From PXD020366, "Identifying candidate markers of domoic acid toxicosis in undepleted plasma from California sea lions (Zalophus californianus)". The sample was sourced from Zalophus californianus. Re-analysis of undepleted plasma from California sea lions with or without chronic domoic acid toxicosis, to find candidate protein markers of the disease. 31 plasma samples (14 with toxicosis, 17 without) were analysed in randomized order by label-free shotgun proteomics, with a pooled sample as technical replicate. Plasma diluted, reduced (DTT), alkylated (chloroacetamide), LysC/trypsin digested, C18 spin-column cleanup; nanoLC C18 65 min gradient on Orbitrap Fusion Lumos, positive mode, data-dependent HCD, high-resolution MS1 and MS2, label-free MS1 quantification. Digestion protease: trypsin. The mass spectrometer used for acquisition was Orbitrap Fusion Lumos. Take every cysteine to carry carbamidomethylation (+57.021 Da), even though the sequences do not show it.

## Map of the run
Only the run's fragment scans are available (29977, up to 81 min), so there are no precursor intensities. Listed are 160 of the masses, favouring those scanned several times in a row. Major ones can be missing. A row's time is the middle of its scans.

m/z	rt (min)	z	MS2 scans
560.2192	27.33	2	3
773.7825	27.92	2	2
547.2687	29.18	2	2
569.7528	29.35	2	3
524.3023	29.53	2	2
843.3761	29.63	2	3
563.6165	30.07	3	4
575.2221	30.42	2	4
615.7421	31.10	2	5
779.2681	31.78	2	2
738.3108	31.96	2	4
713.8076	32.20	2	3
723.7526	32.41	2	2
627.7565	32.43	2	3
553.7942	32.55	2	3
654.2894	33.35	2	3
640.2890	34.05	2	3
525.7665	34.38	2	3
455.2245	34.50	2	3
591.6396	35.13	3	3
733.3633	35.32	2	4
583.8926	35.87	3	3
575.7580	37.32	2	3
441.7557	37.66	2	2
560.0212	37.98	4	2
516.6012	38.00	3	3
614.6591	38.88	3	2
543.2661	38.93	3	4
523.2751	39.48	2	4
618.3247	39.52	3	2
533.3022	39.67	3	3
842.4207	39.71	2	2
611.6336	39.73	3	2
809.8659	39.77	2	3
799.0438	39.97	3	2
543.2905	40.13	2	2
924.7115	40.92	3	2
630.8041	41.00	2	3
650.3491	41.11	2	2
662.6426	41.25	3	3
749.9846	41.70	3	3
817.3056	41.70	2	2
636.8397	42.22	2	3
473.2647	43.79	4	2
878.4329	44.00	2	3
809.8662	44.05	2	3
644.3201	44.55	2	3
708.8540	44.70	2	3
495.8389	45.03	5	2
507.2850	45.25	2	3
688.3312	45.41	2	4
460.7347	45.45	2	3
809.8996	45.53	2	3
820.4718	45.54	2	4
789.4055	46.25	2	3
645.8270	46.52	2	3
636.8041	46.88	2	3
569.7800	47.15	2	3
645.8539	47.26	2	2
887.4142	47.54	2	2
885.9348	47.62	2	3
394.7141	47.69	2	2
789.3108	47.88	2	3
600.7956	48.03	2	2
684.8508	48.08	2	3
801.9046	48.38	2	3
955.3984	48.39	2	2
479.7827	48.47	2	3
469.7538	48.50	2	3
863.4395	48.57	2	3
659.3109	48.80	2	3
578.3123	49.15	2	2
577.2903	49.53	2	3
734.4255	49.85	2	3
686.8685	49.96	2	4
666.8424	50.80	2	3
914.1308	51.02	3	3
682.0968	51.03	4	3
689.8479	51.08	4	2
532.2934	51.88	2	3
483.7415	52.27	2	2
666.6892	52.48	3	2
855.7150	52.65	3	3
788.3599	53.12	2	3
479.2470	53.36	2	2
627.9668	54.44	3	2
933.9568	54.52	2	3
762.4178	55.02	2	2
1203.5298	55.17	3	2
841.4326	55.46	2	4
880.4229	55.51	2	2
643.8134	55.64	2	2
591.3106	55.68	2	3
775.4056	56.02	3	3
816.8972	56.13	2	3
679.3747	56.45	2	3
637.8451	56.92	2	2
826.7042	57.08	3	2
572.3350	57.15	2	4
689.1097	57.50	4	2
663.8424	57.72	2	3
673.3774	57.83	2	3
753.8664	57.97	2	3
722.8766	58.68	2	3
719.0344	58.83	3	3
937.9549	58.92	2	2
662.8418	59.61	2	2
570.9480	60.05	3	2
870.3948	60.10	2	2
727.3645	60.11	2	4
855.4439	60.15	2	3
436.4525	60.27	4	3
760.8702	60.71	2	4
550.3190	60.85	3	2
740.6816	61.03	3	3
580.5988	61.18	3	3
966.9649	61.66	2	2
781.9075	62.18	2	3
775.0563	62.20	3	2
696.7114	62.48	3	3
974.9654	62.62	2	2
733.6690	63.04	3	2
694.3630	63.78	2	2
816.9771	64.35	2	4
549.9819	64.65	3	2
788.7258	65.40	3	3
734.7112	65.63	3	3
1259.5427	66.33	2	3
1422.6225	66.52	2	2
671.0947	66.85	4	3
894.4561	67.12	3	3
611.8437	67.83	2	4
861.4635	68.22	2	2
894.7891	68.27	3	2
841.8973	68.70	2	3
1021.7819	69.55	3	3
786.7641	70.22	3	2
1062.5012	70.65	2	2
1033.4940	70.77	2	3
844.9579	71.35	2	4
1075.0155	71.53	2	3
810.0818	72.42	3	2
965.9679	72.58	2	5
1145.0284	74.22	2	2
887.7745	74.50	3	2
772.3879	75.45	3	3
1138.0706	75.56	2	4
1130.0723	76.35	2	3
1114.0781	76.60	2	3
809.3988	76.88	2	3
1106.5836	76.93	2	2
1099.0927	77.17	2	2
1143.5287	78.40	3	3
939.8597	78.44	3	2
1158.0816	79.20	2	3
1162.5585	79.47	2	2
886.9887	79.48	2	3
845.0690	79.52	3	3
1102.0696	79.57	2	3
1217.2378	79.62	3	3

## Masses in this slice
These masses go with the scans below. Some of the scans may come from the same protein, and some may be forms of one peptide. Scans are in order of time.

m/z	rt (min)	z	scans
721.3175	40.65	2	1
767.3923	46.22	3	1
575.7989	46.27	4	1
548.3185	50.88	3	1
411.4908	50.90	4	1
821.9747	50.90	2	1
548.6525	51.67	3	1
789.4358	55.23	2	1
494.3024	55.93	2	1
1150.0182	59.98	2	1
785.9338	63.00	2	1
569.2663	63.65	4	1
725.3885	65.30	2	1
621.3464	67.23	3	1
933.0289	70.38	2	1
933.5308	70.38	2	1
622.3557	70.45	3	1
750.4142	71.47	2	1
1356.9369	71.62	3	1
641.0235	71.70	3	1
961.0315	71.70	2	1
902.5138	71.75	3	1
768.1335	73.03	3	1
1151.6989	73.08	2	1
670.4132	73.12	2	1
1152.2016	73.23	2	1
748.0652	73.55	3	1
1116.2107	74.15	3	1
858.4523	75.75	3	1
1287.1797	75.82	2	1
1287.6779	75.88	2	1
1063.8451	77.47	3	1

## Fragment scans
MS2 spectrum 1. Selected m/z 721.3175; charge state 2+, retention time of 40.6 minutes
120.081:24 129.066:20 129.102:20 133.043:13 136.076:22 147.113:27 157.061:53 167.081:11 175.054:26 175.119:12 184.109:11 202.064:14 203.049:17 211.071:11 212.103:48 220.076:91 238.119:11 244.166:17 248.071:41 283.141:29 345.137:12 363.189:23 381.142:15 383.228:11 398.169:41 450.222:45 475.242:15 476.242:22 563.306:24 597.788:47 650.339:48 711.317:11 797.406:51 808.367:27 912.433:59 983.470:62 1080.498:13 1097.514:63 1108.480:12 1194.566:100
Fragment assignments: 147.113: y1 +K, 363.189: y3 +SE, 450.222: y4 +S, 563.306: y5 +L, 650.339: y6 +S, 797.406: y7 +F, 912.433: y8 +D, 983.470: y9 +A, 1097.514: y10 +N, 1194.566: y11 +P, 597.788: y11^2, 248.071: b2 +CS, 129.102: y1-H2O, 1080.498: y10-NH3, 133.043: a1, 220.076: a2, 184.109: internal PN-CO, 212.103: internal PN, 283.141: internal PNA, 398.169: internal PNAD, 120.081: Imm-F
Interpretation: CSPNADFSLSSEK
Reliability: almost certain, 99%
Not ruled out: none
Source protein: Complement C4-B-like (LOC113927201, A0A6J2DQU4)

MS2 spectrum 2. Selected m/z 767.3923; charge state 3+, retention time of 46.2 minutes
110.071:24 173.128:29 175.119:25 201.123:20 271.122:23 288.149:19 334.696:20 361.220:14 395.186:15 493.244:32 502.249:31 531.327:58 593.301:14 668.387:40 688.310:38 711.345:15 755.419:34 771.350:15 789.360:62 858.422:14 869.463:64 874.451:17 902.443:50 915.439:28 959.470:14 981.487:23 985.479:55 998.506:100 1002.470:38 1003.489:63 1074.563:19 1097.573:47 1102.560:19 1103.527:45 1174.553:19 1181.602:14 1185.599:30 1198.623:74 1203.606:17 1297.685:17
Fragment assignments: 175.119: y1 +R, 361.220: y3 +SV, 531.327: y5 +GL, 668.387: y6 +H, 334.696: y6^2, 755.419: y7 +S, 869.463: y8 +N, 998.506: y9 +E, 1097.573: y10 +V, 1198.623: y11 +T, 1297.685: y12 +V, 288.149: b2 +MR, 688.310: b6, 789.360: b7 +T, 395.186: b7^2, 902.443: b8 +L, 1003.489: b9 +T, 502.249: b9^2, 1102.560: b10 +V, 1203.606: b11 +T, 981.487: y9-NH3, 1181.602: y11-NH3, 271.122: b2-NH3, 771.350: b7-H2O, 985.479: b9-H2O, 493.244: b9-H2O^2, 1185.599: b11-H2O, 593.301: b11-H2O^2, 874.451: a8, 1074.563: a10, 173.128: internal TV-CO, 201.123: internal TV, 110.071: Imm-H
Interpretation: MRPSTDTLTVTVENSHGLSVR
Reliability: almost certain, 99%
Not ruled out: none
Source protein: Complement C4-B-like (LOC113927201, A0A6J2DQU4)

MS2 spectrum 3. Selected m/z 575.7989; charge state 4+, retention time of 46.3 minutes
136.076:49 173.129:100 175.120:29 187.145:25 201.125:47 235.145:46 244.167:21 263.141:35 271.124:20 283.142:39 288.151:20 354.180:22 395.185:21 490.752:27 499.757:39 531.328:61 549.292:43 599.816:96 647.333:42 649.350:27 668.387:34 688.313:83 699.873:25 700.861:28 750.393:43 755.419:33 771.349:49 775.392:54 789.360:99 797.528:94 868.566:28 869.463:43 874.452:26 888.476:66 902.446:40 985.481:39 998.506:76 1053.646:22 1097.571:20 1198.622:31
Same neutral mass as scan 2, in a different charge state and at about the same time. Recurring here: that scan's y1, y5, y6, y7, y8, y9, y10 and y11.
Fragment assignments: 175.120: y1 +R, 531.328: y5, 668.387: y6 +H, 755.419: y7 +S, 869.463: y8 +N, 998.506: y9 +E, 499.757: y9^2, 1097.571: y10 +V, 549.292: y10^2, 1198.622: y11 +T, 599.816: y11^2, 649.350: y12^2 +V, 699.873: y13^2 +T, 288.151: b2 +MR, 688.313: b6, 789.360: b7 +T, 395.185: b7^2, 902.446: b8 +L, 490.752: y9-H2O^2, 271.124: b2-NH3, 771.349: b7-H2O, 985.481: b9-H2O, 874.452: a8, 173.129: internal TV-CO, 201.125: internal TV
Interpretation: MRPSTDTLTVTVENSHGLSVR
Reliability: almost certain, 99%
Not ruled out: none
Source protein: Complement C4-B-like (LOC113927201, A0A6J2DQU4)

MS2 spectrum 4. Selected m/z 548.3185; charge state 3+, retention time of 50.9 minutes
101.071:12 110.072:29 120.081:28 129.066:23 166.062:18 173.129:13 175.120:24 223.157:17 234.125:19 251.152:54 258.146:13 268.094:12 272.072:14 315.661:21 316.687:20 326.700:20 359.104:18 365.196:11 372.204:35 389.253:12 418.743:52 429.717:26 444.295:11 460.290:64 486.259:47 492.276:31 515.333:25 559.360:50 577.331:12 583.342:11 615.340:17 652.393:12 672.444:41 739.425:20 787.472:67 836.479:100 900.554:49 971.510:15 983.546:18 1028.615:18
Fragment assignments: 175.120: y1 +R, 389.253: y3 +TL, 460.290: y4 +A, 559.360: y5 +V, 672.444: y6 +L, 787.472: y7 +D, 900.554: y8 +L, 1028.615: y9 +Q, 583.342: y10^2 +H, 251.152: b2 +LH, 615.340: b5 +LNH, 372.204: b6^2 +Q, 971.510: b8 +LD, 486.259: b8^2, 223.157: a2, 365.196: internal HLN, 101.071: Imm-Q, 110.072: Imm-H
Interpretation: LHLNHQLDLVATLR
Reliability: almost certain, 99%
Not ruled out: none
Source protein: Alpha-2-antiplasmin isoform X1 (SERPINF2, A0A6J2B382)
Likely also present: ECSLGLFPSHAVVAR [z=3] - 444.295: y4, 515.333: y5, 652.393: y6, 739.425: y7, 836.479: y8, 983.546: y9

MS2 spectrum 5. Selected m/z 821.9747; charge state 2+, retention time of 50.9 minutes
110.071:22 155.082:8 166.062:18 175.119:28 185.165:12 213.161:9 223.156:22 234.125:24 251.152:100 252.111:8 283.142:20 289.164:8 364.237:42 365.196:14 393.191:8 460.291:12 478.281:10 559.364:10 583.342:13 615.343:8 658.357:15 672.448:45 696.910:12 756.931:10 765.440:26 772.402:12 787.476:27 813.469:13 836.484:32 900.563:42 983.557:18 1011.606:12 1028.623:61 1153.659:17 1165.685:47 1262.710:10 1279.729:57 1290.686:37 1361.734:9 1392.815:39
The same neutral mass as scan 4, at another charge and at about the same time. Recurring here: scan 4's y1, y4, y5, y6, y7, y8, y9 and y10^2.
Fragment assignments: 175.119: y1 +R, 460.291: y4 +ATL, 559.364: y5 +V, 672.448: y6 +L, 787.476: y7 +D, 900.563: y8 +L, 1028.623: y9 +Q, 1165.685: y10 +H, 583.342: y10^2, 1279.729: y11 +N, 1392.815: y12 +L, 696.910: y12^2, 765.440: y13^2 +H, 251.152: b2 +LH, 364.237: b3 +L, 478.281: b4 +N, 615.343: b5 +H, 1011.606: y9-NH3, 1262.710: y11-NH3, 756.931: y13-NH3^2, 223.156: a2, 813.469: parent-NH3^2, 185.165: internal LV-CO, 213.161: internal LV, 252.111: internal NH, 365.196: internal HLN, 110.071: Imm-H
Interpretation: LHLNHQLDLVATLR
Reliability: almost certain, 99%
Not ruled out: none
Source protein: Alpha-2-antiplasmin isoform X1 (SERPINF2, A0A6J2B382)

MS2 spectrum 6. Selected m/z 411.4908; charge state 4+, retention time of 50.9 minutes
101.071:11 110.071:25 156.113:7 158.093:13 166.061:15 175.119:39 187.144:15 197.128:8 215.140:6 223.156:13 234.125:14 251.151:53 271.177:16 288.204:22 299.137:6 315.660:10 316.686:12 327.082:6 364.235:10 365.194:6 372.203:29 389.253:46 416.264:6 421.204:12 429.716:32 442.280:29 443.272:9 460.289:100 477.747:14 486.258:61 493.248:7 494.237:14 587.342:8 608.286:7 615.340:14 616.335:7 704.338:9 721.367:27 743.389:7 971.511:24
The same neutral mass as scan 4, at another charge and at about the same time. The peaks in common include that scan's b2, b5, b6^2, b8, b8^2, y1, y3 and y4.
Fragment assignments: 175.119: y1 +R, 288.204: y2 +L, 389.253: y3 +T, 460.289: y4 +A, 251.151: b2 +LH, 364.235: b3 +L, 615.340: b5 +NH, 743.389: b6 +Q, 372.203: b6^2, 971.511: b8 +LD, 486.258: b8^2, 158.093: y1-NH3, 271.177: y2-NH3, 442.280: y4-H2O, 477.747: b8-NH3^2, 223.156: a2, 587.342: a5, 187.144: internal TL-CO, 197.128: internal TL-H2O, 215.140: internal TL, 365.194: internal HLN, 494.237: internal HQLD, 101.071: Imm-Q, 110.071: Imm-H
Interpretation: LHLNHQLDLVATLR
Reliability: almost certain, 99%
Not ruled out: none
Source protein: Alpha-2-antiplasmin isoform X1 (SERPINF2, A0A6J2B382)

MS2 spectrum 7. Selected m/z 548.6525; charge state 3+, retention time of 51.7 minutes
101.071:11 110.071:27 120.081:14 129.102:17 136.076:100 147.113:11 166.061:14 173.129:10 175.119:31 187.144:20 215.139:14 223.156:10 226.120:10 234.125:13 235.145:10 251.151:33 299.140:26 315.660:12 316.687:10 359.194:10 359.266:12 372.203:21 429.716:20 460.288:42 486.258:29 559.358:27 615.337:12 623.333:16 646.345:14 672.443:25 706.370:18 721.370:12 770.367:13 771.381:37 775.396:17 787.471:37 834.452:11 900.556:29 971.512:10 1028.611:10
Fragment assignments: 175.119: y1 +R, 460.288: y4 +ATL, 559.358: y5 +V, 672.443: y6 +L, 787.471: y7 +D, 900.556: y8 +L, 1028.611: y9 +Q, 251.151: b2 +LH, 615.337: b5 +LNH, 372.203: b6^2 +Q, 971.512: b8 +LD, 486.258: b8^2, 223.156: a2, 187.144: internal TL-CO, 215.139: internal TL, 101.071: Imm-Q, 110.071: Imm-H
Interpretation: LHLNHQLDLVATLR at M+1
Reliability: almost certain, 99%
Not ruled out: none
Source protein: Alpha-2-antiplasmin isoform X1 (SERPINF2, A0A6J2B382)

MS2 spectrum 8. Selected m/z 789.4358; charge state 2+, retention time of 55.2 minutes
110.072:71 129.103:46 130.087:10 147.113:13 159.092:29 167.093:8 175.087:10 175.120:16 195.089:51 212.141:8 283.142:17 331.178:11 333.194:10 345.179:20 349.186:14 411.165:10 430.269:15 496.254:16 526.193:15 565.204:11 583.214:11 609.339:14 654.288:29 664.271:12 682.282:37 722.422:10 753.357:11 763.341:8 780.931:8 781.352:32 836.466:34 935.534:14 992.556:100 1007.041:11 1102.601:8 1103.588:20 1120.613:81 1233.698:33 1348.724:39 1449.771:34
Fragment assignments: 175.120: y1 +R, 349.186: y3 +SS, 496.254: y4 +F, 609.339: y5 +L, 722.422: y6 +L, 836.466: y7 +N, 935.534: y8 +V, 992.556: y9 +G, 1120.613: y10 +Q, 1233.698: y11 +I, 1348.724: y12 +D, 1449.771: y13 +T, 345.179: b3 +KTD, 1102.601: y10-H2O, 1103.588: y10-NH3, 212.141: b2-H2O, 780.931: parent-NH3^2
Interpretation: KTDIQGVNLLFSSR
Reliability: almost certain, 99%
Not ruled out: none
Source protein: Complement C4-B-like (LOC113927201, A0A6J2DQU4)

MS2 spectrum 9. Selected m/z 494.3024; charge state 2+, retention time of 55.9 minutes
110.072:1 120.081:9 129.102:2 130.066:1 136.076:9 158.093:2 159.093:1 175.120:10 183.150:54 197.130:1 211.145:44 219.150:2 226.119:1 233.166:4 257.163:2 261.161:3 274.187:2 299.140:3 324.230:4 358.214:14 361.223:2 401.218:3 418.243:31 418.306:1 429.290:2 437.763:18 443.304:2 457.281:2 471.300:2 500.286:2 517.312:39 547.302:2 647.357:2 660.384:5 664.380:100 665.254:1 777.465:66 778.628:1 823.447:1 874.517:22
Fragment assignments: 175.120: y1 +R, 274.187: y2 +V, 361.223: y3 +S, 418.243: y4 +G, 517.312: y5 +V, 664.380: y6 +F, 777.465: y7 +L, 874.517: y8 +P, 437.763: y8^2, 211.145: b2 +LP, 324.230: b3 +L, 471.300: b4 +F, 158.093: y1-NH3, 257.163: y2-NH3, 401.218: y4-NH3, 500.286: y5-NH3, 647.357: y6-NH3, 183.150: a2, 443.304: a4, 233.166: internal LF-CO, 261.161: internal LF, 358.214: internal PLF, 457.281: internal PLFV, 120.081: Imm-F
Interpretation: LPLFVGSVR
Reliability: almost certain, 99%
Not ruled out: none
Source protein: Alpha-2-antiplasmin isoform X1 (SERPINF2, A0A6J2B382)

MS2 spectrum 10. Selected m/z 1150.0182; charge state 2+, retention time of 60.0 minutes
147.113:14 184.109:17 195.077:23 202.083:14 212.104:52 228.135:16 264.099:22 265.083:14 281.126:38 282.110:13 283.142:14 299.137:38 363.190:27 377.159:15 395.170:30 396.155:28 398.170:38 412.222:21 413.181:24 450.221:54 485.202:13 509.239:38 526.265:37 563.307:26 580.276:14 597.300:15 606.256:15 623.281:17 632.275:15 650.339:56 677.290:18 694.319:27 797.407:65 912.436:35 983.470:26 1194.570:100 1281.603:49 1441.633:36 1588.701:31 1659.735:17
Relative to scan 1, this peptide measures about 857.40 Da heavier. Recurring here: scan 1's y3, y4, y5, y6, y7, y8, y9 and y11.
Fragment assignments: 147.113: y1 +K, 363.190: y3 +SE, 450.221: y4 +S, 563.307: y5 +L, 650.339: y6 +S, 797.407: y7 +F, 912.436: y8 +D, 983.470: y9 +A, 1194.570: y11 +PN, 1281.603: y12 +S, 1441.633: y13 +C, 1588.701: y14 +F, 1659.735: y15 +A, 212.104: b2 +NP, 299.137: b3 +S, 413.181: b4 +N, 526.265: b5 +L, 195.077: b2-NH3, 281.126: b3-H2O, 282.110: b3-NH3, 395.170: b4-H2O, 396.155: b4-NH3, 509.239: b5-NH3, 623.281: b6-NH3, 694.319: b7-NH3, 184.109: a2, 202.083: internal SN, 228.135: internal NL, 283.142: internal PNA, 398.170: internal PNAD, 412.222: internal PSNL, 597.300: internal PSNLNA, 632.275: internal PNADFS
Interpretation: NPSNLNAFCSPNADFSLSSEK
Reliability: almost certain, 99%
Not ruled out: none
Source protein: Complement C4-B-like (LOC113927201, A0A6J2DQU4)

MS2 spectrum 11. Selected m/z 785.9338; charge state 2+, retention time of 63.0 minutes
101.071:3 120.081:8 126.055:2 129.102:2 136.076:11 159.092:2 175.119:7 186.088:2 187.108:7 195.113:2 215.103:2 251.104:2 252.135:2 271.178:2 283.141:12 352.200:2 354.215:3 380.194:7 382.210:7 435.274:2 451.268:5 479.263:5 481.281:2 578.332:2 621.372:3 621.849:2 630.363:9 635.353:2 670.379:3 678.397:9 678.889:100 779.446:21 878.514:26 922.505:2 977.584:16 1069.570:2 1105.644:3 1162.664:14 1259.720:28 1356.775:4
Fragment assignments: 175.119: y1 +R, 435.274: y3 +FL, 621.372: y5 +SV, 678.397: y6 +G, 779.446: y7 +T, 878.514: y8 +V, 977.584: y9 +V, 1105.644: y10 +Q, 1162.664: y11 +G, 1259.720: y12 +P, 630.363: y12^2, 1356.775: y13 +P, 678.889: y13^2, 215.103: b2 +DV, 271.178: y2-NH3, 621.849: y12-NH3^2, 670.379: y13-NH3^2, 187.108: a2, 186.088: internal GQ, 195.113: internal PP, 252.135: internal PPG, 283.141: internal PGQ, 380.194: internal PPGQ, 382.210: internal PGQV, 479.263: internal PPGQV, 481.281: internal PGQVV, 578.332: internal PPGQVV, 101.071: Imm-Q, 120.081: Imm-F
Interpretation: DVPPGQVVTGSVFLR
Reliability: almost certain, 99%
Not ruled out: none
Source protein: Complement C4-B-like (LOC113927201, A0A6J2DQU4)

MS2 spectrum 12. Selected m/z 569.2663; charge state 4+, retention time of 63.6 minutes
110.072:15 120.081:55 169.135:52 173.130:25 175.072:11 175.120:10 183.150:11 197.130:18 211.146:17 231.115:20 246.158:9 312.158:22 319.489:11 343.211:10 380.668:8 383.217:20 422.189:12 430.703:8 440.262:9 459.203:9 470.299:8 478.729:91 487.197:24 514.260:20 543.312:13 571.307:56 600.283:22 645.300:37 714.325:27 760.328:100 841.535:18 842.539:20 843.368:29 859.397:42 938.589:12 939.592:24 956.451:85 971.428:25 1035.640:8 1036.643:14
Fragment assignments: 175.120: y1 +R, 246.158: y2 +A, 383.217: y3 +H, 514.260: y4 +M, 645.300: y5 +M, 760.328: y6 +D, 380.668: y6^2, 859.397: y7 +V, 956.451: y8 +P, 478.729: y8^2, 319.489: y8^3, 487.197: b4, 600.283: b5 +L, 714.325: b6 +N, 843.368: b7 +E, 422.189: b7^2, 971.428: b8 +Q, 175.072: a2, 459.203: a4, 169.135: internal VP-CO, 197.130: internal VP, 312.158: internal PVD, 110.072: Imm-H, 120.081: Imm-F
Interpretation: DSFHLNEQFTVPVDMMHAR
Reliability: almost certain, 99%
Not ruled out: none
Source protein: Alpha-2-antiplasmin isoform X1 (SERPINF2, A0A6J2B382)

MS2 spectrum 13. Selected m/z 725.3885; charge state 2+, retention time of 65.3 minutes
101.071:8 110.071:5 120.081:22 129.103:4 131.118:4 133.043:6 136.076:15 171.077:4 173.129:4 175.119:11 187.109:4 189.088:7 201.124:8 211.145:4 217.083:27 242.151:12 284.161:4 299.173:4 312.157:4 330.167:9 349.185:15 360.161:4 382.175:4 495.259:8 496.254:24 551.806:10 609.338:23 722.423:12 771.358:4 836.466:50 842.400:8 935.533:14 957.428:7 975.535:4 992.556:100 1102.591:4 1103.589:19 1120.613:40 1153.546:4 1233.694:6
Relative to scan 8, the neutral mass is about 128.09 Da lighter. Shared peaks include that scan's y4, y5, y6, y7, y8, y9, y10 and y11. Shifted by that mass: that scan's b3 to 217.083 (b2 here).
Fragment assignments: 175.119: y1 +R, 349.185: y3 +SS, 496.254: y4 +F, 609.338: y5 +L, 722.423: y6 +L, 836.466: y7 +N, 935.533: y8 +V, 992.556: y9 +G, 1120.613: y10 +Q, 1233.694: y11 +I, 217.083: b2 +TD, 330.167: b3 +I, 975.535: y9-NH3, 1103.589: y10-NH3, 551.806: y10-H2O^2, 312.157: b3-H2O, 189.088: a2, 242.151: internal IQ, 299.173: internal IQG, 101.071: Imm-Q, 120.081: Imm-F
Interpretation: TDIQGVNLLFSSR
Reliability: almost certain, 99%
Not ruled out: none
Source protein: Complement C4-B-like (LOC113927201, A0A6J2DQU4)

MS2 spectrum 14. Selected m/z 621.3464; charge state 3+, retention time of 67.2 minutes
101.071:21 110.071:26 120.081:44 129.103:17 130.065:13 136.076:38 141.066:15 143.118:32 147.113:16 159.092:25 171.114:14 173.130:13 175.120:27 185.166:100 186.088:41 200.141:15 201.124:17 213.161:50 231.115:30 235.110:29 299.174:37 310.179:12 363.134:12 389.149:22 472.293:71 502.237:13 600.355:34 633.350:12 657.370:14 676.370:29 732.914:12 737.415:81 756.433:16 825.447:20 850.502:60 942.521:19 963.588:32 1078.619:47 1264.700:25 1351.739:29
Fragment assignments: 175.120: y1 +R, 472.293: y4 +PSL, 600.355: y5 +Q, 737.415: y6 +H, 850.502: y7 +L, 963.588: y8 +I, 1078.619: y9 +D, 1264.700: y10 +W, 1351.739: y11 +S, 676.370: y11^2, 732.914: y12^2 +L, 825.447: y14^2 +AN, 213.161: b2 +VL, 185.166: a2, 173.130: internal LS-CO, 186.088: internal AN, 201.124: internal LS, 299.174: internal LAN, 389.149: internal SWD, 502.237: internal LSWD, 101.071: Imm-Q, 110.071: Imm-H, 159.092: Imm-W
Interpretation: VLANLSWDILHQPSLR
Reliability: almost certain, 99%
Not ruled out: none
Source protein: Alpha-2-antiplasmin isoform X1 (SERPINF2, A0A6J2B382)

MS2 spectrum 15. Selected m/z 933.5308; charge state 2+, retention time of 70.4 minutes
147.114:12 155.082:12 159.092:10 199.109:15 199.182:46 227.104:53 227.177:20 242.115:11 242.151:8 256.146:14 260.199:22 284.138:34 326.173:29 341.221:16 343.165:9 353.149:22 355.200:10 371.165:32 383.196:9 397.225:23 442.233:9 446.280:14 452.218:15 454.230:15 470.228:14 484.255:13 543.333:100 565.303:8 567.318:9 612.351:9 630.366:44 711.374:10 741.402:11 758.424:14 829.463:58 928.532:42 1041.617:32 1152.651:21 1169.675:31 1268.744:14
Fragment assignments: 147.114: y1 +K, 260.199: y2 +L, 446.280: y3 +W, 543.333: y4 +P, 630.366: y5 +S, 758.424: y6 +Q, 829.463: y7 +A, 928.532: y8 +V, 1041.617: y9 +L, 1169.675: y10 +Q, 1268.744: y11 +V, 227.177: b2 +LL, 612.351: y5-H2O, 741.402: y6-NH3, 1152.651: y10-NH3, 199.182: a2, 155.082: internal GP, 199.109: internal PE-CO, 227.104: internal PE, 242.115: internal SGP, 242.151: internal QL, 326.173: internal PEV, 341.221: internal VQL, 355.200: internal LSGP, 383.196: internal GPEV, 397.225: internal PWL, 454.230: internal PEVQ, 567.318: internal PEVQL, 159.092: Imm-W
Interpretation: LLSGPEVQLVAQSPWLK at M+1
Reliability: almost certain, 99%
Not ruled out: none
Source protein: Complement C4-B-like (LOC113927201, A0A6J2DQU4)

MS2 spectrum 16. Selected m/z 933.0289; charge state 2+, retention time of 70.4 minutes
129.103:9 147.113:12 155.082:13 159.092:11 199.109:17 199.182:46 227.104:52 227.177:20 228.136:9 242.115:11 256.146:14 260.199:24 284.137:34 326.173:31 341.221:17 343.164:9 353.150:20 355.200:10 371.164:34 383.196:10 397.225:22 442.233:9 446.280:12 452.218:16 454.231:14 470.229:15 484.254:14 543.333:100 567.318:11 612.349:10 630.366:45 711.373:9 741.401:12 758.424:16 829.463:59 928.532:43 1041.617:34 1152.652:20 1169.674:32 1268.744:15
Fragment assignments: 147.113: y1 +K, 260.199: y2 +L, 446.280: y3 +W, 543.333: y4 +P, 630.366: y5 +S, 758.424: y6 +Q, 829.463: y7 +A, 928.532: y8 +V, 1041.617: y9 +L, 1169.674: y10 +Q, 1268.744: y11 +V, 227.177: b2 +LL, 129.103: y1-H2O, 612.349: y5-H2O, 741.401: y6-NH3, 1152.652: y10-NH3, 199.182: a2, 155.082: internal GP, 199.109: internal PE-CO, 227.104: internal PE, 228.136: internal VQ, 242.115: internal SGP, 326.173: internal PEV, 341.221: internal VQL, 355.200: internal LSGP, 383.196: internal GPEV, 397.225: internal PWL, 454.231: internal PEVQ, 567.318: internal PEVQL, 159.092: Imm-W
Interpretation: LLSGPEVQLVAQSPWLK
Reliability: almost certain, 99%
Not ruled out: none
Source protein: Complement C4-B-like (LOC113927201, A0A6J2DQU4)

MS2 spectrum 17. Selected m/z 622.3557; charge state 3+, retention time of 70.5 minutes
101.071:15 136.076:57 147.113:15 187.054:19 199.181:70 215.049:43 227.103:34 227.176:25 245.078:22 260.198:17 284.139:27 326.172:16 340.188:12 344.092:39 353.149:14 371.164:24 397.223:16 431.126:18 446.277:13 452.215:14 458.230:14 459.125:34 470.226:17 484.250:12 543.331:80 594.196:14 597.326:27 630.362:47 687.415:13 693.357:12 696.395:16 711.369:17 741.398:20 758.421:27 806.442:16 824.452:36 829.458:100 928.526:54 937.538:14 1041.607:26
Same neutral mass as scan 16, at another charge and at about the same time. The peaks in common include that scan's y2, y3, y4, y5, y6, y7, y8 and y9.
Fragment assignments: 147.113: y1 +K, 260.198: y2 +L, 446.277: y3 +W, 543.331: y4 +P, 630.362: y5 +S, 758.421: y6 +Q, 829.458: y7 +A, 928.526: y8 +V, 1041.607: y9 +L, 227.176: b2 +LL, 597.326: b6, 696.395: b7 +V, 824.452: b8 +Q, 937.538: b9 +L, 741.398: y6-NH3, 806.442: b8-H2O, 199.181: a2, 227.103: internal PE, 284.139: internal PW, 326.172: internal PEV, 397.223: internal PWL, 101.071: Imm-Q
Interpretation: LLSGPEVQLVAQSPWLK
Reliability: almost certain, 99%
Not ruled out: none
Source protein: Complement C4-B-like (LOC113927201, A0A6J2DQU4)

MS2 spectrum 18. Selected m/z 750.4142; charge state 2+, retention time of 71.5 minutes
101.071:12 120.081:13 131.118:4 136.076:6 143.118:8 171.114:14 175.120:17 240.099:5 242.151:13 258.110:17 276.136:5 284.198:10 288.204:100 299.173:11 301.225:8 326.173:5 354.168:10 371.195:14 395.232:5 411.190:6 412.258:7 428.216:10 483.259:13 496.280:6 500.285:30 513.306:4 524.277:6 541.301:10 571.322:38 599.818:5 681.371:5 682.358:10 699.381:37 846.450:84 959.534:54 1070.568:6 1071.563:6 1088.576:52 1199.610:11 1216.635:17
Fragment assignments: 175.120: y1 +R, 288.204: y2 +L, 500.285: y4 +PD, 571.322: y5 +A, 699.381: y6 +Q, 846.450: y7 +F, 959.534: y8 +L, 1088.576: y9 +E, 1216.635: y10 +Q, 171.114: b2 +LG, 284.198: b3 +L, 412.258: b4 +Q, 541.301: b5 +E, 483.259: y4-NH3, 681.371: y6-H2O, 682.358: y6-NH3, 1070.568: y9-H2O, 1199.610: y10-NH3, 599.818: y10-H2O^2, 395.232: b4-NH3, 524.277: b5-NH3, 143.118: a2, 513.306: a5, 240.099: internal QE-H2O, 242.151: internal LQ, 258.110: internal QE, 276.136: internal FQ, 299.173: internal GLQ, 326.173: internal PDL, 371.195: internal LQE, 428.216: internal GLQE, 101.071: Imm-Q, 120.081: Imm-F, 1071.563: y9-H2O+i
Interpretation: LGLQELFQAPDLR
Reliability: almost certain, 99%
Not ruled out: none
Source protein: Alpha-2-antiplasmin isoform X1 (SERPINF2, A0A6J2B382)

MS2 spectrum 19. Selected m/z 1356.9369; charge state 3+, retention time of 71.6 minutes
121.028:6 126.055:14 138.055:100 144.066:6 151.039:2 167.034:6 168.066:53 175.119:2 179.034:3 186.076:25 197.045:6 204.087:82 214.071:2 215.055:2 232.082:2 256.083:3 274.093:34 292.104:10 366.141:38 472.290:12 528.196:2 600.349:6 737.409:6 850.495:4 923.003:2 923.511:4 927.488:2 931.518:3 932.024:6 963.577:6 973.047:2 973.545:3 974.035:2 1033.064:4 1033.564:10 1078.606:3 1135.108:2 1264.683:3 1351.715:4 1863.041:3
Fragment assignments: 175.119: y1 +R, 472.290: y4 +PSL, 600.349: y5 +Q, 737.409: y6 +H, 850.495: y7 +L, 963.577: y8 +I, 1078.606: y9 +D, 1264.683: y10 +W, 1351.715: y11 +S, 138.055: HexNAc fragment, 144.066: HexNAc fragment, 168.066: HexNAc-2H2O, 186.076: HexNAc-H2O, 204.087: HexNAc, 274.093: NeuAc-H2O, 292.104: NeuAc, 366.141: HexHexNAc, 528.196: Hex2HexNAc, 931.518: Y0^2, 1033.064: Y1^2, 932.024: Y0^2+i, 1033.564: Y1^2+i
Interpretation: VLAN[Glycan:HexNAc4Hex5NeuAc2]LSWDILHQPSLR at M+2
Reliability: highly likely, 90%
Not ruled out: none
Source protein: Alpha-2-antiplasmin isoform X1 (SERPINF2, A0A6J2B382)

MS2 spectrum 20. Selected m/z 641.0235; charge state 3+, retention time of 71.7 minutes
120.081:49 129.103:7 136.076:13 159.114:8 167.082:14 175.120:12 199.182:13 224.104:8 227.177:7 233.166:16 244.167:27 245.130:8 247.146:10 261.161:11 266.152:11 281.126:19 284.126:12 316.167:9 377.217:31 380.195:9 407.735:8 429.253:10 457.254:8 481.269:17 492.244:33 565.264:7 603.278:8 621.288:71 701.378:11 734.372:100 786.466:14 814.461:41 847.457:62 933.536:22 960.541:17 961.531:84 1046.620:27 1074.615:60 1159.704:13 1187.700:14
Fragment assignments: 175.120: y1 +R, 377.217: y3 +TT, 492.244: y4 +D, 621.288: y5 +E, 734.372: y6 +L, 847.457: y7 +I, 960.541: y8 +L, 457.254: b4, 701.378: b6 +PF, 814.461: b7 +L, 407.735: b7^2, 961.531: b8 +F, 481.269: b8^2, 1074.615: b9 +L, 1187.700: b10 +I, 603.278: y5-H2O, 284.126: b3-NH3, 159.114: a2, 786.466: a7, 933.536: a8, 1046.620: a9, 1159.704: a10, 199.182: internal LI-CO, 227.177: internal LI, 233.166: internal FL-CO, 245.130: internal PF, 261.161: internal FL, 120.081: Imm-F
Interpretation: SVNRPFLFLILEDTTR
Reliability: almost certain, 99%
Not ruled out: none
Source protein: Alpha-2-antiplasmin isoform X1 (SERPINF2, A0A6J2B382)

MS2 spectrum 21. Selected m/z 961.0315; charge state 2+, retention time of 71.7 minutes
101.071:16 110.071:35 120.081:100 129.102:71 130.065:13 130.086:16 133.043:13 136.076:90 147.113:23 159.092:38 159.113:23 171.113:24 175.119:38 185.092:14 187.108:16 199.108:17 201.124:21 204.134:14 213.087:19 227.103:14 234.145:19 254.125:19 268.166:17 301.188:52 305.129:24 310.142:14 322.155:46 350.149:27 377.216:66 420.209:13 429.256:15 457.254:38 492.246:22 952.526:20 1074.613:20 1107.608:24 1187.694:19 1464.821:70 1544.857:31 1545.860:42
The same neutral mass as scan 20, at another charge and at about the same time. Recurring here: that scan's b4, b9, b10, y1, y3 and y4.
Fragment assignments: 175.119: y1 +R, 377.216: y3 +TT, 492.246: y4 +D, 1107.608: y9, 1464.821: y12 +PFL, 187.108: b2 +SV, 457.254: b4 +NR, 1074.613: b9, 1187.694: b10 +I, 1544.857: b13 +LED, 159.113: a2, 429.256: a4, 952.526: parent-NH3^2, 120.081: Imm-F, 1545.860: b13+i
Interpretation: SVNRPFLFLILEDTTR
Reliability: almost certain, 99%
Not ruled out: none
Source protein: Alpha-2-antiplasmin isoform X1 (SERPINF2, A0A6J2B382)

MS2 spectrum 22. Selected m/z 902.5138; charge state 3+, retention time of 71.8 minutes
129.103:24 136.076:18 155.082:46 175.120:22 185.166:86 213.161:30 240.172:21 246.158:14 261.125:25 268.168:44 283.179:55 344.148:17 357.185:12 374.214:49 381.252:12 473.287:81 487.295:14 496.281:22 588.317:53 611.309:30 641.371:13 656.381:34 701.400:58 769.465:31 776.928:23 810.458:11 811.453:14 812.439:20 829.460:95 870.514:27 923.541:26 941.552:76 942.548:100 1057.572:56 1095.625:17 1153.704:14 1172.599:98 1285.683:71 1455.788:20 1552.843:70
Fragment assignments: 175.120: y1 +R, 246.158: y2 +A, 374.214: y3 +Q, 473.287: y4 +V, 588.317: y5 +D, 701.400: y6 +L, 829.460: y7 +Q, 942.548: y8 +I, 1057.572: y9 +D, 1172.599: y10 +D, 1285.683: y11 +L, 1455.788: y13 +GI, 1552.843: y14 +P, 776.928: y14^2, 812.439: y15^2 +A, 213.161: b2 +IV, 1153.704: b11, 811.453: y7-H2O, 185.166: a2, 155.082: internal PG, 261.125: internal PY, 268.168: internal PGI, 283.179: internal PGK, 344.148: internal LDD, 381.252: internal PGIL, 487.295: internal PYIL, 496.281: internal PGILD, 611.309: internal PGILDD, 656.381: internal PGKPYI, 136.076: Imm-Y
Interpretation: IVPGKPYILTAPGILDDIQLDVQAR
Reliability: almost certain, 99%
Not ruled out: none
Source protein: Complement C4-B-like (LOC113927201, A0A6J2DQU4)

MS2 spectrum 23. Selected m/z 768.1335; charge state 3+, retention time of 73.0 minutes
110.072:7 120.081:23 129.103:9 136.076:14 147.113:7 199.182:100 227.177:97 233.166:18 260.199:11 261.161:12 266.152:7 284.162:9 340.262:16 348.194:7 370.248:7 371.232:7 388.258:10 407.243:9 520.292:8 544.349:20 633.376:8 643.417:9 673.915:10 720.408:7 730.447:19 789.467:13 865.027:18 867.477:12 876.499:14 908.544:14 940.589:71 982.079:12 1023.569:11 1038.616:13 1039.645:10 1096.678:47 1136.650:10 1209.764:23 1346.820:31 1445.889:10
Fragment assignments: 147.113: y1 +K, 260.199: y2 +L, 388.258: y3 +Q, 544.349: y5 +GV, 643.417: y6 +V, 730.447: y7 +S, 940.589: y9 +PL, 1096.678: y11 +GV, 1209.764: y12 +L, 1346.820: y13 +H, 673.915: y13^2, 1445.889: y14 +V, 865.027: y17^2 +PSV, 982.079: y19^2 +FS, 1038.616: y20^2 +L, 227.177: b2 +LL, 340.262: b3 +L, 908.544: b18^2, 129.103: y1-H2O, 370.248: y3-H2O, 371.232: y3-NH3, 199.182: a2, 233.166: internal LF-CO, 261.161: internal LF, 266.152: internal PSV-H2O, 284.162: internal PSV, 348.194: internal LFS, 407.243: internal VHLG, 520.292: internal PSVVH, 633.376: internal PSVVHL, 110.072: Imm-H, 120.081: Imm-F
Interpretation: LLLFSPSVVHLGVPLSVGVQLK
Reliability: almost certain, 99%
Not ruled out: none
Source protein: Complement C4-B-like (LOC113927201, A0A6J2DQU4)

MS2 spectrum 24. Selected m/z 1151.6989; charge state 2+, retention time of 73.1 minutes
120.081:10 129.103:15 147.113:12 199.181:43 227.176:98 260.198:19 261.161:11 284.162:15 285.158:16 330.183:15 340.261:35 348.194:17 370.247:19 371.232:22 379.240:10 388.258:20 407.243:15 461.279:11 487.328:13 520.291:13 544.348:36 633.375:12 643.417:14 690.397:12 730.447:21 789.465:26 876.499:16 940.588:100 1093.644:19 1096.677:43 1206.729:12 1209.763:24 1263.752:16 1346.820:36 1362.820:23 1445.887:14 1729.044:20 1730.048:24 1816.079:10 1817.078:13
Same neutral mass as scan 23, at another charge and at about the same time. The peaks in common include scan 23's y5, y6, y7, y9, y11, y12, y13 and y14.
Fragment assignments: 147.113: y1 +K, 260.198: y2 +L, 388.258: y3 +Q, 544.348: y5 +GV, 643.417: y6 +V, 730.447: y7 +S, 940.588: y9 +PL, 1096.677: y11 +GV, 1209.763: y12 +L, 1346.820: y13 +H, 1445.887: y14 +V, 1729.044: y17 +PSV, 227.176: b2 +LL, 340.261: b3 +L, 487.328: b4 +F, 1093.644: b10, 1206.729: b11 +L, 1263.752: b12 +G, 1362.820: b13 +V, 1816.079: b18, 129.103: y1-H2O, 370.247: y3-H2O, 371.232: y3-NH3, 199.181: a2, 261.161: internal LF, 284.162: internal PSV, 285.158: internal GVQ, 330.183: internal LFS-H2O, 348.194: internal LFS, 407.243: internal VHLG, 461.279: internal LLFS, 520.291: internal PSVVH, 633.375: internal PSVVHL, 120.081: Imm-F, 1730.048: y17+i, 1817.078: b18+i
Interpretation: LLLFSPSVVHLGVPLSVGVQLK
Reliability: almost certain, 99%
Not ruled out: none
Source protein: Complement C4-B-like (LOC113927201, A0A6J2DQU4)

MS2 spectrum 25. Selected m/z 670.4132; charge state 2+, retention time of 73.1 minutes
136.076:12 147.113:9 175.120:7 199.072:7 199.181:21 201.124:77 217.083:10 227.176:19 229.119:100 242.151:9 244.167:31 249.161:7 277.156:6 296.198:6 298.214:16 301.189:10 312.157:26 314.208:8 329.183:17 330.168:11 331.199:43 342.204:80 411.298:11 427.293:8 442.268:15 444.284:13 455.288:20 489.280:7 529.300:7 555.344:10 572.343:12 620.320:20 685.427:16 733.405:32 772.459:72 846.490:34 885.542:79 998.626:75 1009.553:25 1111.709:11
Fragment assignments: 147.113: y1 +K, 244.167: y2 +P, 331.199: y3 +S, 444.284: y4 +I, 572.343: y5 +Q, 685.427: y6 +L, 772.459: y7 +S, 885.542: y8 +L, 998.626: y9 +L, 1111.709: y10 +I, 229.119: b2 +DL, 342.204: b3 +I, 455.288: b4 +L, 201.124: a2, 314.208: a3, 427.293: a4, 199.181: internal LI-CO, 227.176: internal LI, 242.151: internal LQ, 329.183: internal SLQ, 442.268: internal LSLQ
Interpretation: DLILLSLQISPK
Reliability: almost certain, 99%
Not ruled out: none
Source protein: Complement C4-B-like (LOC113927201, A0A6J2DQU4)

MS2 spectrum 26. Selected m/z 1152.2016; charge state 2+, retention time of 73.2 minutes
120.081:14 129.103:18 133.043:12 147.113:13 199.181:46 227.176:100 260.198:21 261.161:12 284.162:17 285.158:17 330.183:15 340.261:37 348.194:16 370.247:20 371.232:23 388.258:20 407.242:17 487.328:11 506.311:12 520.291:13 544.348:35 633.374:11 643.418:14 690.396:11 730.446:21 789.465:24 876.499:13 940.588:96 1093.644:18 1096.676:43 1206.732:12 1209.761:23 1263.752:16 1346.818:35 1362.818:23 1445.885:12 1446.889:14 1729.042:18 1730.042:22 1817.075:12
Fragment assignments: 147.113: y1 +K, 260.198: y2 +L, 388.258: y3 +Q, 544.348: y5 +GV, 643.418: y6 +V, 730.446: y7 +S, 940.588: y9 +PL, 1096.676: y11 +GV, 1209.761: y12 +L, 1346.818: y13 +H, 1445.885: y14 +V, 1729.042: y17 +PSV, 227.176: b2 +LL, 340.261: b3 +L, 487.328: b4 +F, 1093.644: b10, 1206.732: b11 +L, 1263.752: b12 +G, 1362.818: b13 +V, 129.103: y1-H2O, 370.247: y3-H2O, 371.232: y3-NH3, 199.181: a2, 261.161: internal LF, 284.162: internal PSV, 285.158: internal GVQ, 330.183: internal LFS-H2O, 348.194: internal LFS, 407.242: internal VHLG, 520.291: internal PSVVH, 633.374: internal PSVVHL, 120.081: Imm-F, 1446.889: y14+i, 1730.042: y17+i
Interpretation: LLLFSPSVVHLGVPLSVGVQLK at M+1
Reliability: almost certain, 99%
Not ruled out: none
Source protein: Complement C4-B-like (LOC113927201, A0A6J2DQU4)

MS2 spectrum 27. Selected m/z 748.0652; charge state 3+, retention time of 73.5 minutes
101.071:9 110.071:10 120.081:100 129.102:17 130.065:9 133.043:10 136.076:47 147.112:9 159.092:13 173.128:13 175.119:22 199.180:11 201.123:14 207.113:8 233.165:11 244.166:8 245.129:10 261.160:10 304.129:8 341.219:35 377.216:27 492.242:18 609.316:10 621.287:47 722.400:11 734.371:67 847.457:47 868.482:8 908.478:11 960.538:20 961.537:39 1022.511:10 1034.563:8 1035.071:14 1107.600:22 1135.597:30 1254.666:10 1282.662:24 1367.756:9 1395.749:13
Against scan 20, the neutral mass is about 321.13 Da heavier. Shared peaks include scan 20's y1, y3, y4, y5, y6, y7 and y8. Moved by the same mass: that scan's b6 to 1022.511 (b9 here), b7 to 1135.597 (b10 here), b8 to 1282.662 (b11 here), b9 to 1395.749 (b12 here).
Fragment assignments: 175.119: y1 +R, 377.216: y3 +TT, 492.242: y4 +D, 621.287: y5 +E, 734.371: y6 +L, 847.457: y7 +I, 960.538: y8 +L, 1107.600: y9 +F, 1367.756: y11 +FL, 1034.563: y17^2, 1022.511: b9, 1135.597: b10 +L, 1282.662: b11 +F, 1395.749: b12 +L, 304.129: b3-H2O, 1254.666: a11, 233.165: internal FL-CO, 245.129: internal PF, 261.160: internal FL, 120.081: Imm-F, 1035.071: y17^2+i
Interpretation: SSFSVNRPFLFLILEDTTR
Reliability: almost certain, 99%
Not ruled out: none
Source protein: Alpha-2-antiplasmin isoform X1 (SERPINF2, A0A6J2B382)

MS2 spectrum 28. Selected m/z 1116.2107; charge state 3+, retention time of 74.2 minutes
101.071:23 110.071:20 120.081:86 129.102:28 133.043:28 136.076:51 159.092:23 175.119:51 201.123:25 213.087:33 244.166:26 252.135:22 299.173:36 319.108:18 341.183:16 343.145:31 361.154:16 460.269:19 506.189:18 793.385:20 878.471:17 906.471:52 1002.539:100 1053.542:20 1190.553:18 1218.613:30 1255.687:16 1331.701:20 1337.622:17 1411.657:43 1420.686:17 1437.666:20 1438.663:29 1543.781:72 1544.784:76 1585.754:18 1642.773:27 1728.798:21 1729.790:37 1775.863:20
Fragment assignments: 175.119: y1 +R, 1002.539: y9, 1218.613: y11 +SE, 1331.701: y12 +I, 1543.781: y14 +PD, 793.385: b7, 906.471: b8 +I, 1053.542: b9 +F, 1411.657: b12 +QDD, 878.471: a8, 201.123: internal SI, 213.087: internal PD, 506.189: internal FQDD, 101.071: Imm-Q, 120.081: Imm-F, 136.076: Imm-Y, 159.092: Imm-W, 1544.784: y14+i
Interpretation: REVYASSIFQDDFMIPDISEPGTWTITAR at M+1
Reliability: highly likely, 90%
Not ruled out: none
Source protein: Complement C4-B-like (LOC113927201, A0A6J2DQU4)

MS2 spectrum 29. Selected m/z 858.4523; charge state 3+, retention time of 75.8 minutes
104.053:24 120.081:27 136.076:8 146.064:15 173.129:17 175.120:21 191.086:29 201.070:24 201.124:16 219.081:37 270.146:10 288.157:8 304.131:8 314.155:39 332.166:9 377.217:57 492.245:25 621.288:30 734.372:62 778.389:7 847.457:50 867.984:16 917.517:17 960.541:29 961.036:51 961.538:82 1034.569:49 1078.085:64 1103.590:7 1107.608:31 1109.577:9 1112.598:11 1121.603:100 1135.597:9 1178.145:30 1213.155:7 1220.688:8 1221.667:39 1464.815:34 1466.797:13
Compared with scan 27, the neutral mass is about 331.16 Da heavier. Recurring here: that scan's y3, y4, y5, y6, y7, y8, y9 and y17^2.
Fragment assignments: 175.120: y1 +R, 377.217: y3 +TT, 492.245: y4 +D, 621.288: y5 +E, 734.372: y6 +L, 847.457: y7 +I, 960.541: y8 +L, 1107.608: y9 +F, 1220.688: y10 +L, 1464.815: y12 +PF, 867.984: y14^2 +NR, 917.517: y15^2 +V, 961.036: y16^2 +S, 1034.569: y17^2 +F, 1078.085: y18^2 +S, 1121.603: y19^2 +S, 1178.145: y20^2 +L, 1221.667: y21^2 +S, 219.081: b2 +MS, 332.166: b3 +L, 1112.598: y19-H2O^2, 1213.155: y21-NH3^2, 201.070: b2-H2O, 314.155: b3-H2O, 191.086: a2, 173.129: internal SL-CO, 201.124: internal SL, 270.146: internal SLS-H2O, 288.157: internal SLS, 104.053: Imm-M, 120.081: Imm-F, 961.538: y16^2+i
Interpretation: MSLSSFSVNRPFLFLILEDTTR
Reliability: almost certain, 99%
Not ruled out: none
Source protein: Alpha-2-antiplasmin isoform X1 (SERPINF2, A0A6J2B382)

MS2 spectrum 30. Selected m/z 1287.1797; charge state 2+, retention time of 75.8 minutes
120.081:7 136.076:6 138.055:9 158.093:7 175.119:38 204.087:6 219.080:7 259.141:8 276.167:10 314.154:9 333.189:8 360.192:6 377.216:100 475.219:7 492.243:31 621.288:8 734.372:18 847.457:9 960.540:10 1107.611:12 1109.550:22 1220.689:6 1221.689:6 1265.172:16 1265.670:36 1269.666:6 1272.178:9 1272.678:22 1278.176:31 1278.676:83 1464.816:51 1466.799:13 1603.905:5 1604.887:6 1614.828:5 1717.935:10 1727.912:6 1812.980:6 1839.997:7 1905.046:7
Same neutral mass as scan 29, in a different charge state and at about the same time. The peaks in common include scan 29's y4, y5, y6, y7, y8, y9, y10 and y12.
Fragment assignments: 175.119: y1 +R, 276.167: y2 +T, 377.216: y3 +T, 492.243: y4 +D, 621.288: y5 +E, 734.372: y6 +L, 847.457: y7 +I, 960.540: y8 +L, 1107.611: y9 +F, 1220.689: y10 +L, 1464.816: y12 +PF, 219.080: b2 +MS, 1109.550: b10, 1839.997: b16, 158.093: y1-NH3, 259.141: y2-NH3, 360.192: y3-NH3, 475.219: y4-NH3, 1603.905: y13-NH3, 1717.935: y14-NH3, 314.154: b3-H2O, 1278.176: parent-H2O^2, 1278.676: parent-NH3^2, 120.081: Imm-F, 1221.689: y10+i
Interpretation: MSLSSFSVNRPFLFLILEDTTR
Reliability: almost certain, 99%
Not ruled out: none
Source protein: Alpha-2-antiplasmin isoform X1 (SERPINF2, A0A6J2B382)

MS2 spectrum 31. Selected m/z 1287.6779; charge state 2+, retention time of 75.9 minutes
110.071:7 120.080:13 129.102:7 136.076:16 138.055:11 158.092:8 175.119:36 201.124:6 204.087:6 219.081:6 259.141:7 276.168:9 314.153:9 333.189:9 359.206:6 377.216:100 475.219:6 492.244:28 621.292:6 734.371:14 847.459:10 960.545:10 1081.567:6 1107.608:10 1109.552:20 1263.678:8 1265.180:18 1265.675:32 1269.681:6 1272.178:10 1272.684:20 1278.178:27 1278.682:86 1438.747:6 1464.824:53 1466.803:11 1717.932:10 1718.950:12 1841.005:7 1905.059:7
Fragment assignments: 175.119: y1 +R, 276.168: y2 +T, 377.216: y3 +T, 492.244: y4 +D, 621.292: y5 +E, 734.371: y6 +L, 847.459: y7 +I, 960.545: y8 +L, 1107.608: y9 +F, 1464.824: y12 +PFL, 219.081: b2 +MS, 1109.552: b10, 158.092: y1-NH3, 259.141: y2-NH3, 359.206: y3-H2O, 475.219: y4-NH3, 1717.932: y14-NH3, 314.153: b3-H2O, 1278.178: parent-H2O^2, 1278.682: parent-NH3^2, 201.124: internal SL, 120.080: Imm-F
Interpretation: MSLSSFSVNRPFLFLILEDTTR at M+1
Reliability: almost certain, 99%
Not ruled out: none
Source protein: Alpha-2-antiplasmin isoform X1 (SERPINF2, A0A6J2B382)

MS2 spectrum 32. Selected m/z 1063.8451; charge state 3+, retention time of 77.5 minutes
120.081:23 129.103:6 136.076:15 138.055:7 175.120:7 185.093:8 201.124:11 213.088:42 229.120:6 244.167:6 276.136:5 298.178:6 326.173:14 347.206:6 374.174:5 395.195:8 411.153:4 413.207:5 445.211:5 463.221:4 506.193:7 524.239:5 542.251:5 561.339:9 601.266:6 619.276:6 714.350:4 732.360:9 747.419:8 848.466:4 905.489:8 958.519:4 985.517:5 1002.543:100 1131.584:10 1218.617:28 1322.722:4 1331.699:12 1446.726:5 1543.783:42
Fragment assignments: 175.120: y1 +R, 347.206: y3 +TA, 561.339: y5 +TI, 747.419: y6 +W, 848.466: y7 +T, 905.489: y8 +G, 1002.543: y9 +P, 1131.584: y10 +E, 1218.617: y11 +S, 1331.699: y12 +I, 1446.726: y13 +D, 1543.783: y14 +P, 229.120: b2 +EV, 463.221: b4 +YA, 985.517: y9-NH3, 374.174: b3-H2O, 445.211: b4-H2O, 619.276: b6-H2O, 732.360: b7-H2O, 201.124: a2, 185.093: internal PD-CO, 213.088: internal PD, 276.136: internal FQ, 326.173: internal IPD, 413.207: internal PDIS, 506.193: internal FQDD, 542.251: internal PDISE, 120.081: Imm-F, 136.076: Imm-Y
Interpretation: EVYASSIFQDDFMIPDISEPGTWTITAR
Reliability: almost certain, 99%
Not ruled out: none
Source protein: Complement C4-B-like (LOC113927201, A0A6J2DQU4)

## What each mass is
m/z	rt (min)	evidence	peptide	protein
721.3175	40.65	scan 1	CSPNADFSLSSEK	Complement C4-B-like (A0A6J2DQU4)
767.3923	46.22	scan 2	MRPSTDTLTVTVENSHGLSVR	Complement C4-B-like (A0A6J2DQU4)
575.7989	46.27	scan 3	MRPSTDTLTVTVENSHGLSVR	Complement C4-B-like (A0A6J2DQU4)
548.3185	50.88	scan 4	LHLNHQLDLVATLR	SERPINF2
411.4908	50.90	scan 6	LHLNHQLDLVATLR	SERPINF2
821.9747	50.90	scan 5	LHLNHQLDLVATLR	SERPINF2
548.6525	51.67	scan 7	LHLNHQLDLVATLR at M+1	SERPINF2
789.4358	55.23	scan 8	KTDIQGVNLLFSSR	Complement C4-B-like (A0A6J2DQU4)
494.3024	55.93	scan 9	LPLFVGSVR	SERPINF2
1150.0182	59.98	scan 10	NPSNLNAFCSPNADFSLSSEK	Complement C4-B-like (A0A6J2DQU4)
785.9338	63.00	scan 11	DVPPGQVVTGSVFLR	Complement C4-B-like (A0A6J2DQU4)
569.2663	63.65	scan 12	DSFHLNEQFTVPVDMMHAR	SERPINF2
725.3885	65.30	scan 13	TDIQGVNLLFSSR	Complement C4-B-like (A0A6J2DQU4)
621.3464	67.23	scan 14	VLANLSWDILHQPSLR	SERPINF2
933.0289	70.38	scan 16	LLSGPEVQLVAQSPWLK	Complement C4-B-like (A0A6J2DQU4)
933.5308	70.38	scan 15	LLSGPEVQLVAQSPWLK at M+1	Complement C4-B-like (A0A6J2DQU4)
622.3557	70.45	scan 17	LLSGPEVQLVAQSPWLK	Complement C4-B-like (A0A6J2DQU4)
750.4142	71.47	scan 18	LGLQELFQAPDLR	SERPINF2
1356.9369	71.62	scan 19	VLAN[Glycan:HexNAc4Hex5NeuAc2]LSWDILHQPSLR at M+2	SERPINF2
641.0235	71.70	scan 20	SVNRPFLFLILEDTTR	SERPINF2
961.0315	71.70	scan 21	SVNRPFLFLILEDTTR	SERPINF2
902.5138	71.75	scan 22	IVPGKPYILTAPGILDDIQLDVQAR	Complement C4-B-like (A0A6J2DQU4)
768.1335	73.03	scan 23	LLLFSPSVVHLGVPLSVGVQLK	Complement C4-B-like (A0A6J2DQU4)
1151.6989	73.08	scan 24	LLLFSPSVVHLGVPLSVGVQLK	Complement C4-B-like (A0A6J2DQU4)
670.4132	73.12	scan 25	DLILLSLQISPK	Complement C4-B-like (A0A6J2DQU4)
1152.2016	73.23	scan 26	LLLFSPSVVHLGVPLSVGVQLK at M+1	Complement C4-B-like (A0A6J2DQU4)
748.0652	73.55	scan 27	SSFSVNRPFLFLILEDTTR	SERPINF2
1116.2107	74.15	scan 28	REVYASSIFQDDFMIPDISEPGTWTITAR at M+1	Complement C4-B-like (A0A6J2DQU4)
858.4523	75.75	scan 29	MSLSSFSVNRPFLFLILEDTTR	SERPINF2
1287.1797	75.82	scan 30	MSLSSFSVNRPFLFLILEDTTR	SERPINF2
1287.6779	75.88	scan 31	MSLSSFSVNRPFLFLILEDTTR at M+1	SERPINF2
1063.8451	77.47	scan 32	EVYASSIFQDDFMIPDISEPGTWTITAR	Complement C4-B-like (A0A6J2DQU4)

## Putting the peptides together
- Scans 1, 2, 3, 8, 10, 11, 13, 15, 16, 17, 22, 23, 24, 25, 26, 28 and 32: 12 peptides of Complement C4-B-like (LOC113927201, A0A6J2DQU4). These scans cover residues 23-92, 102-118, 124-137, 167-187, 189-217 and 244-268 of its 1742 residues.
- Scans 4, 5, 6, 7, 9, 12, 14, 18, 19, 20, 21, 27, 29, 30 and 31: 8 peptides of Alpha-2-antiplasmin isoform X1 (SERPINF2, A0A6J2B382). These scans cover residues 350-368, 410-425, 436-449, 451-463 and 501-531 of its 588 residues.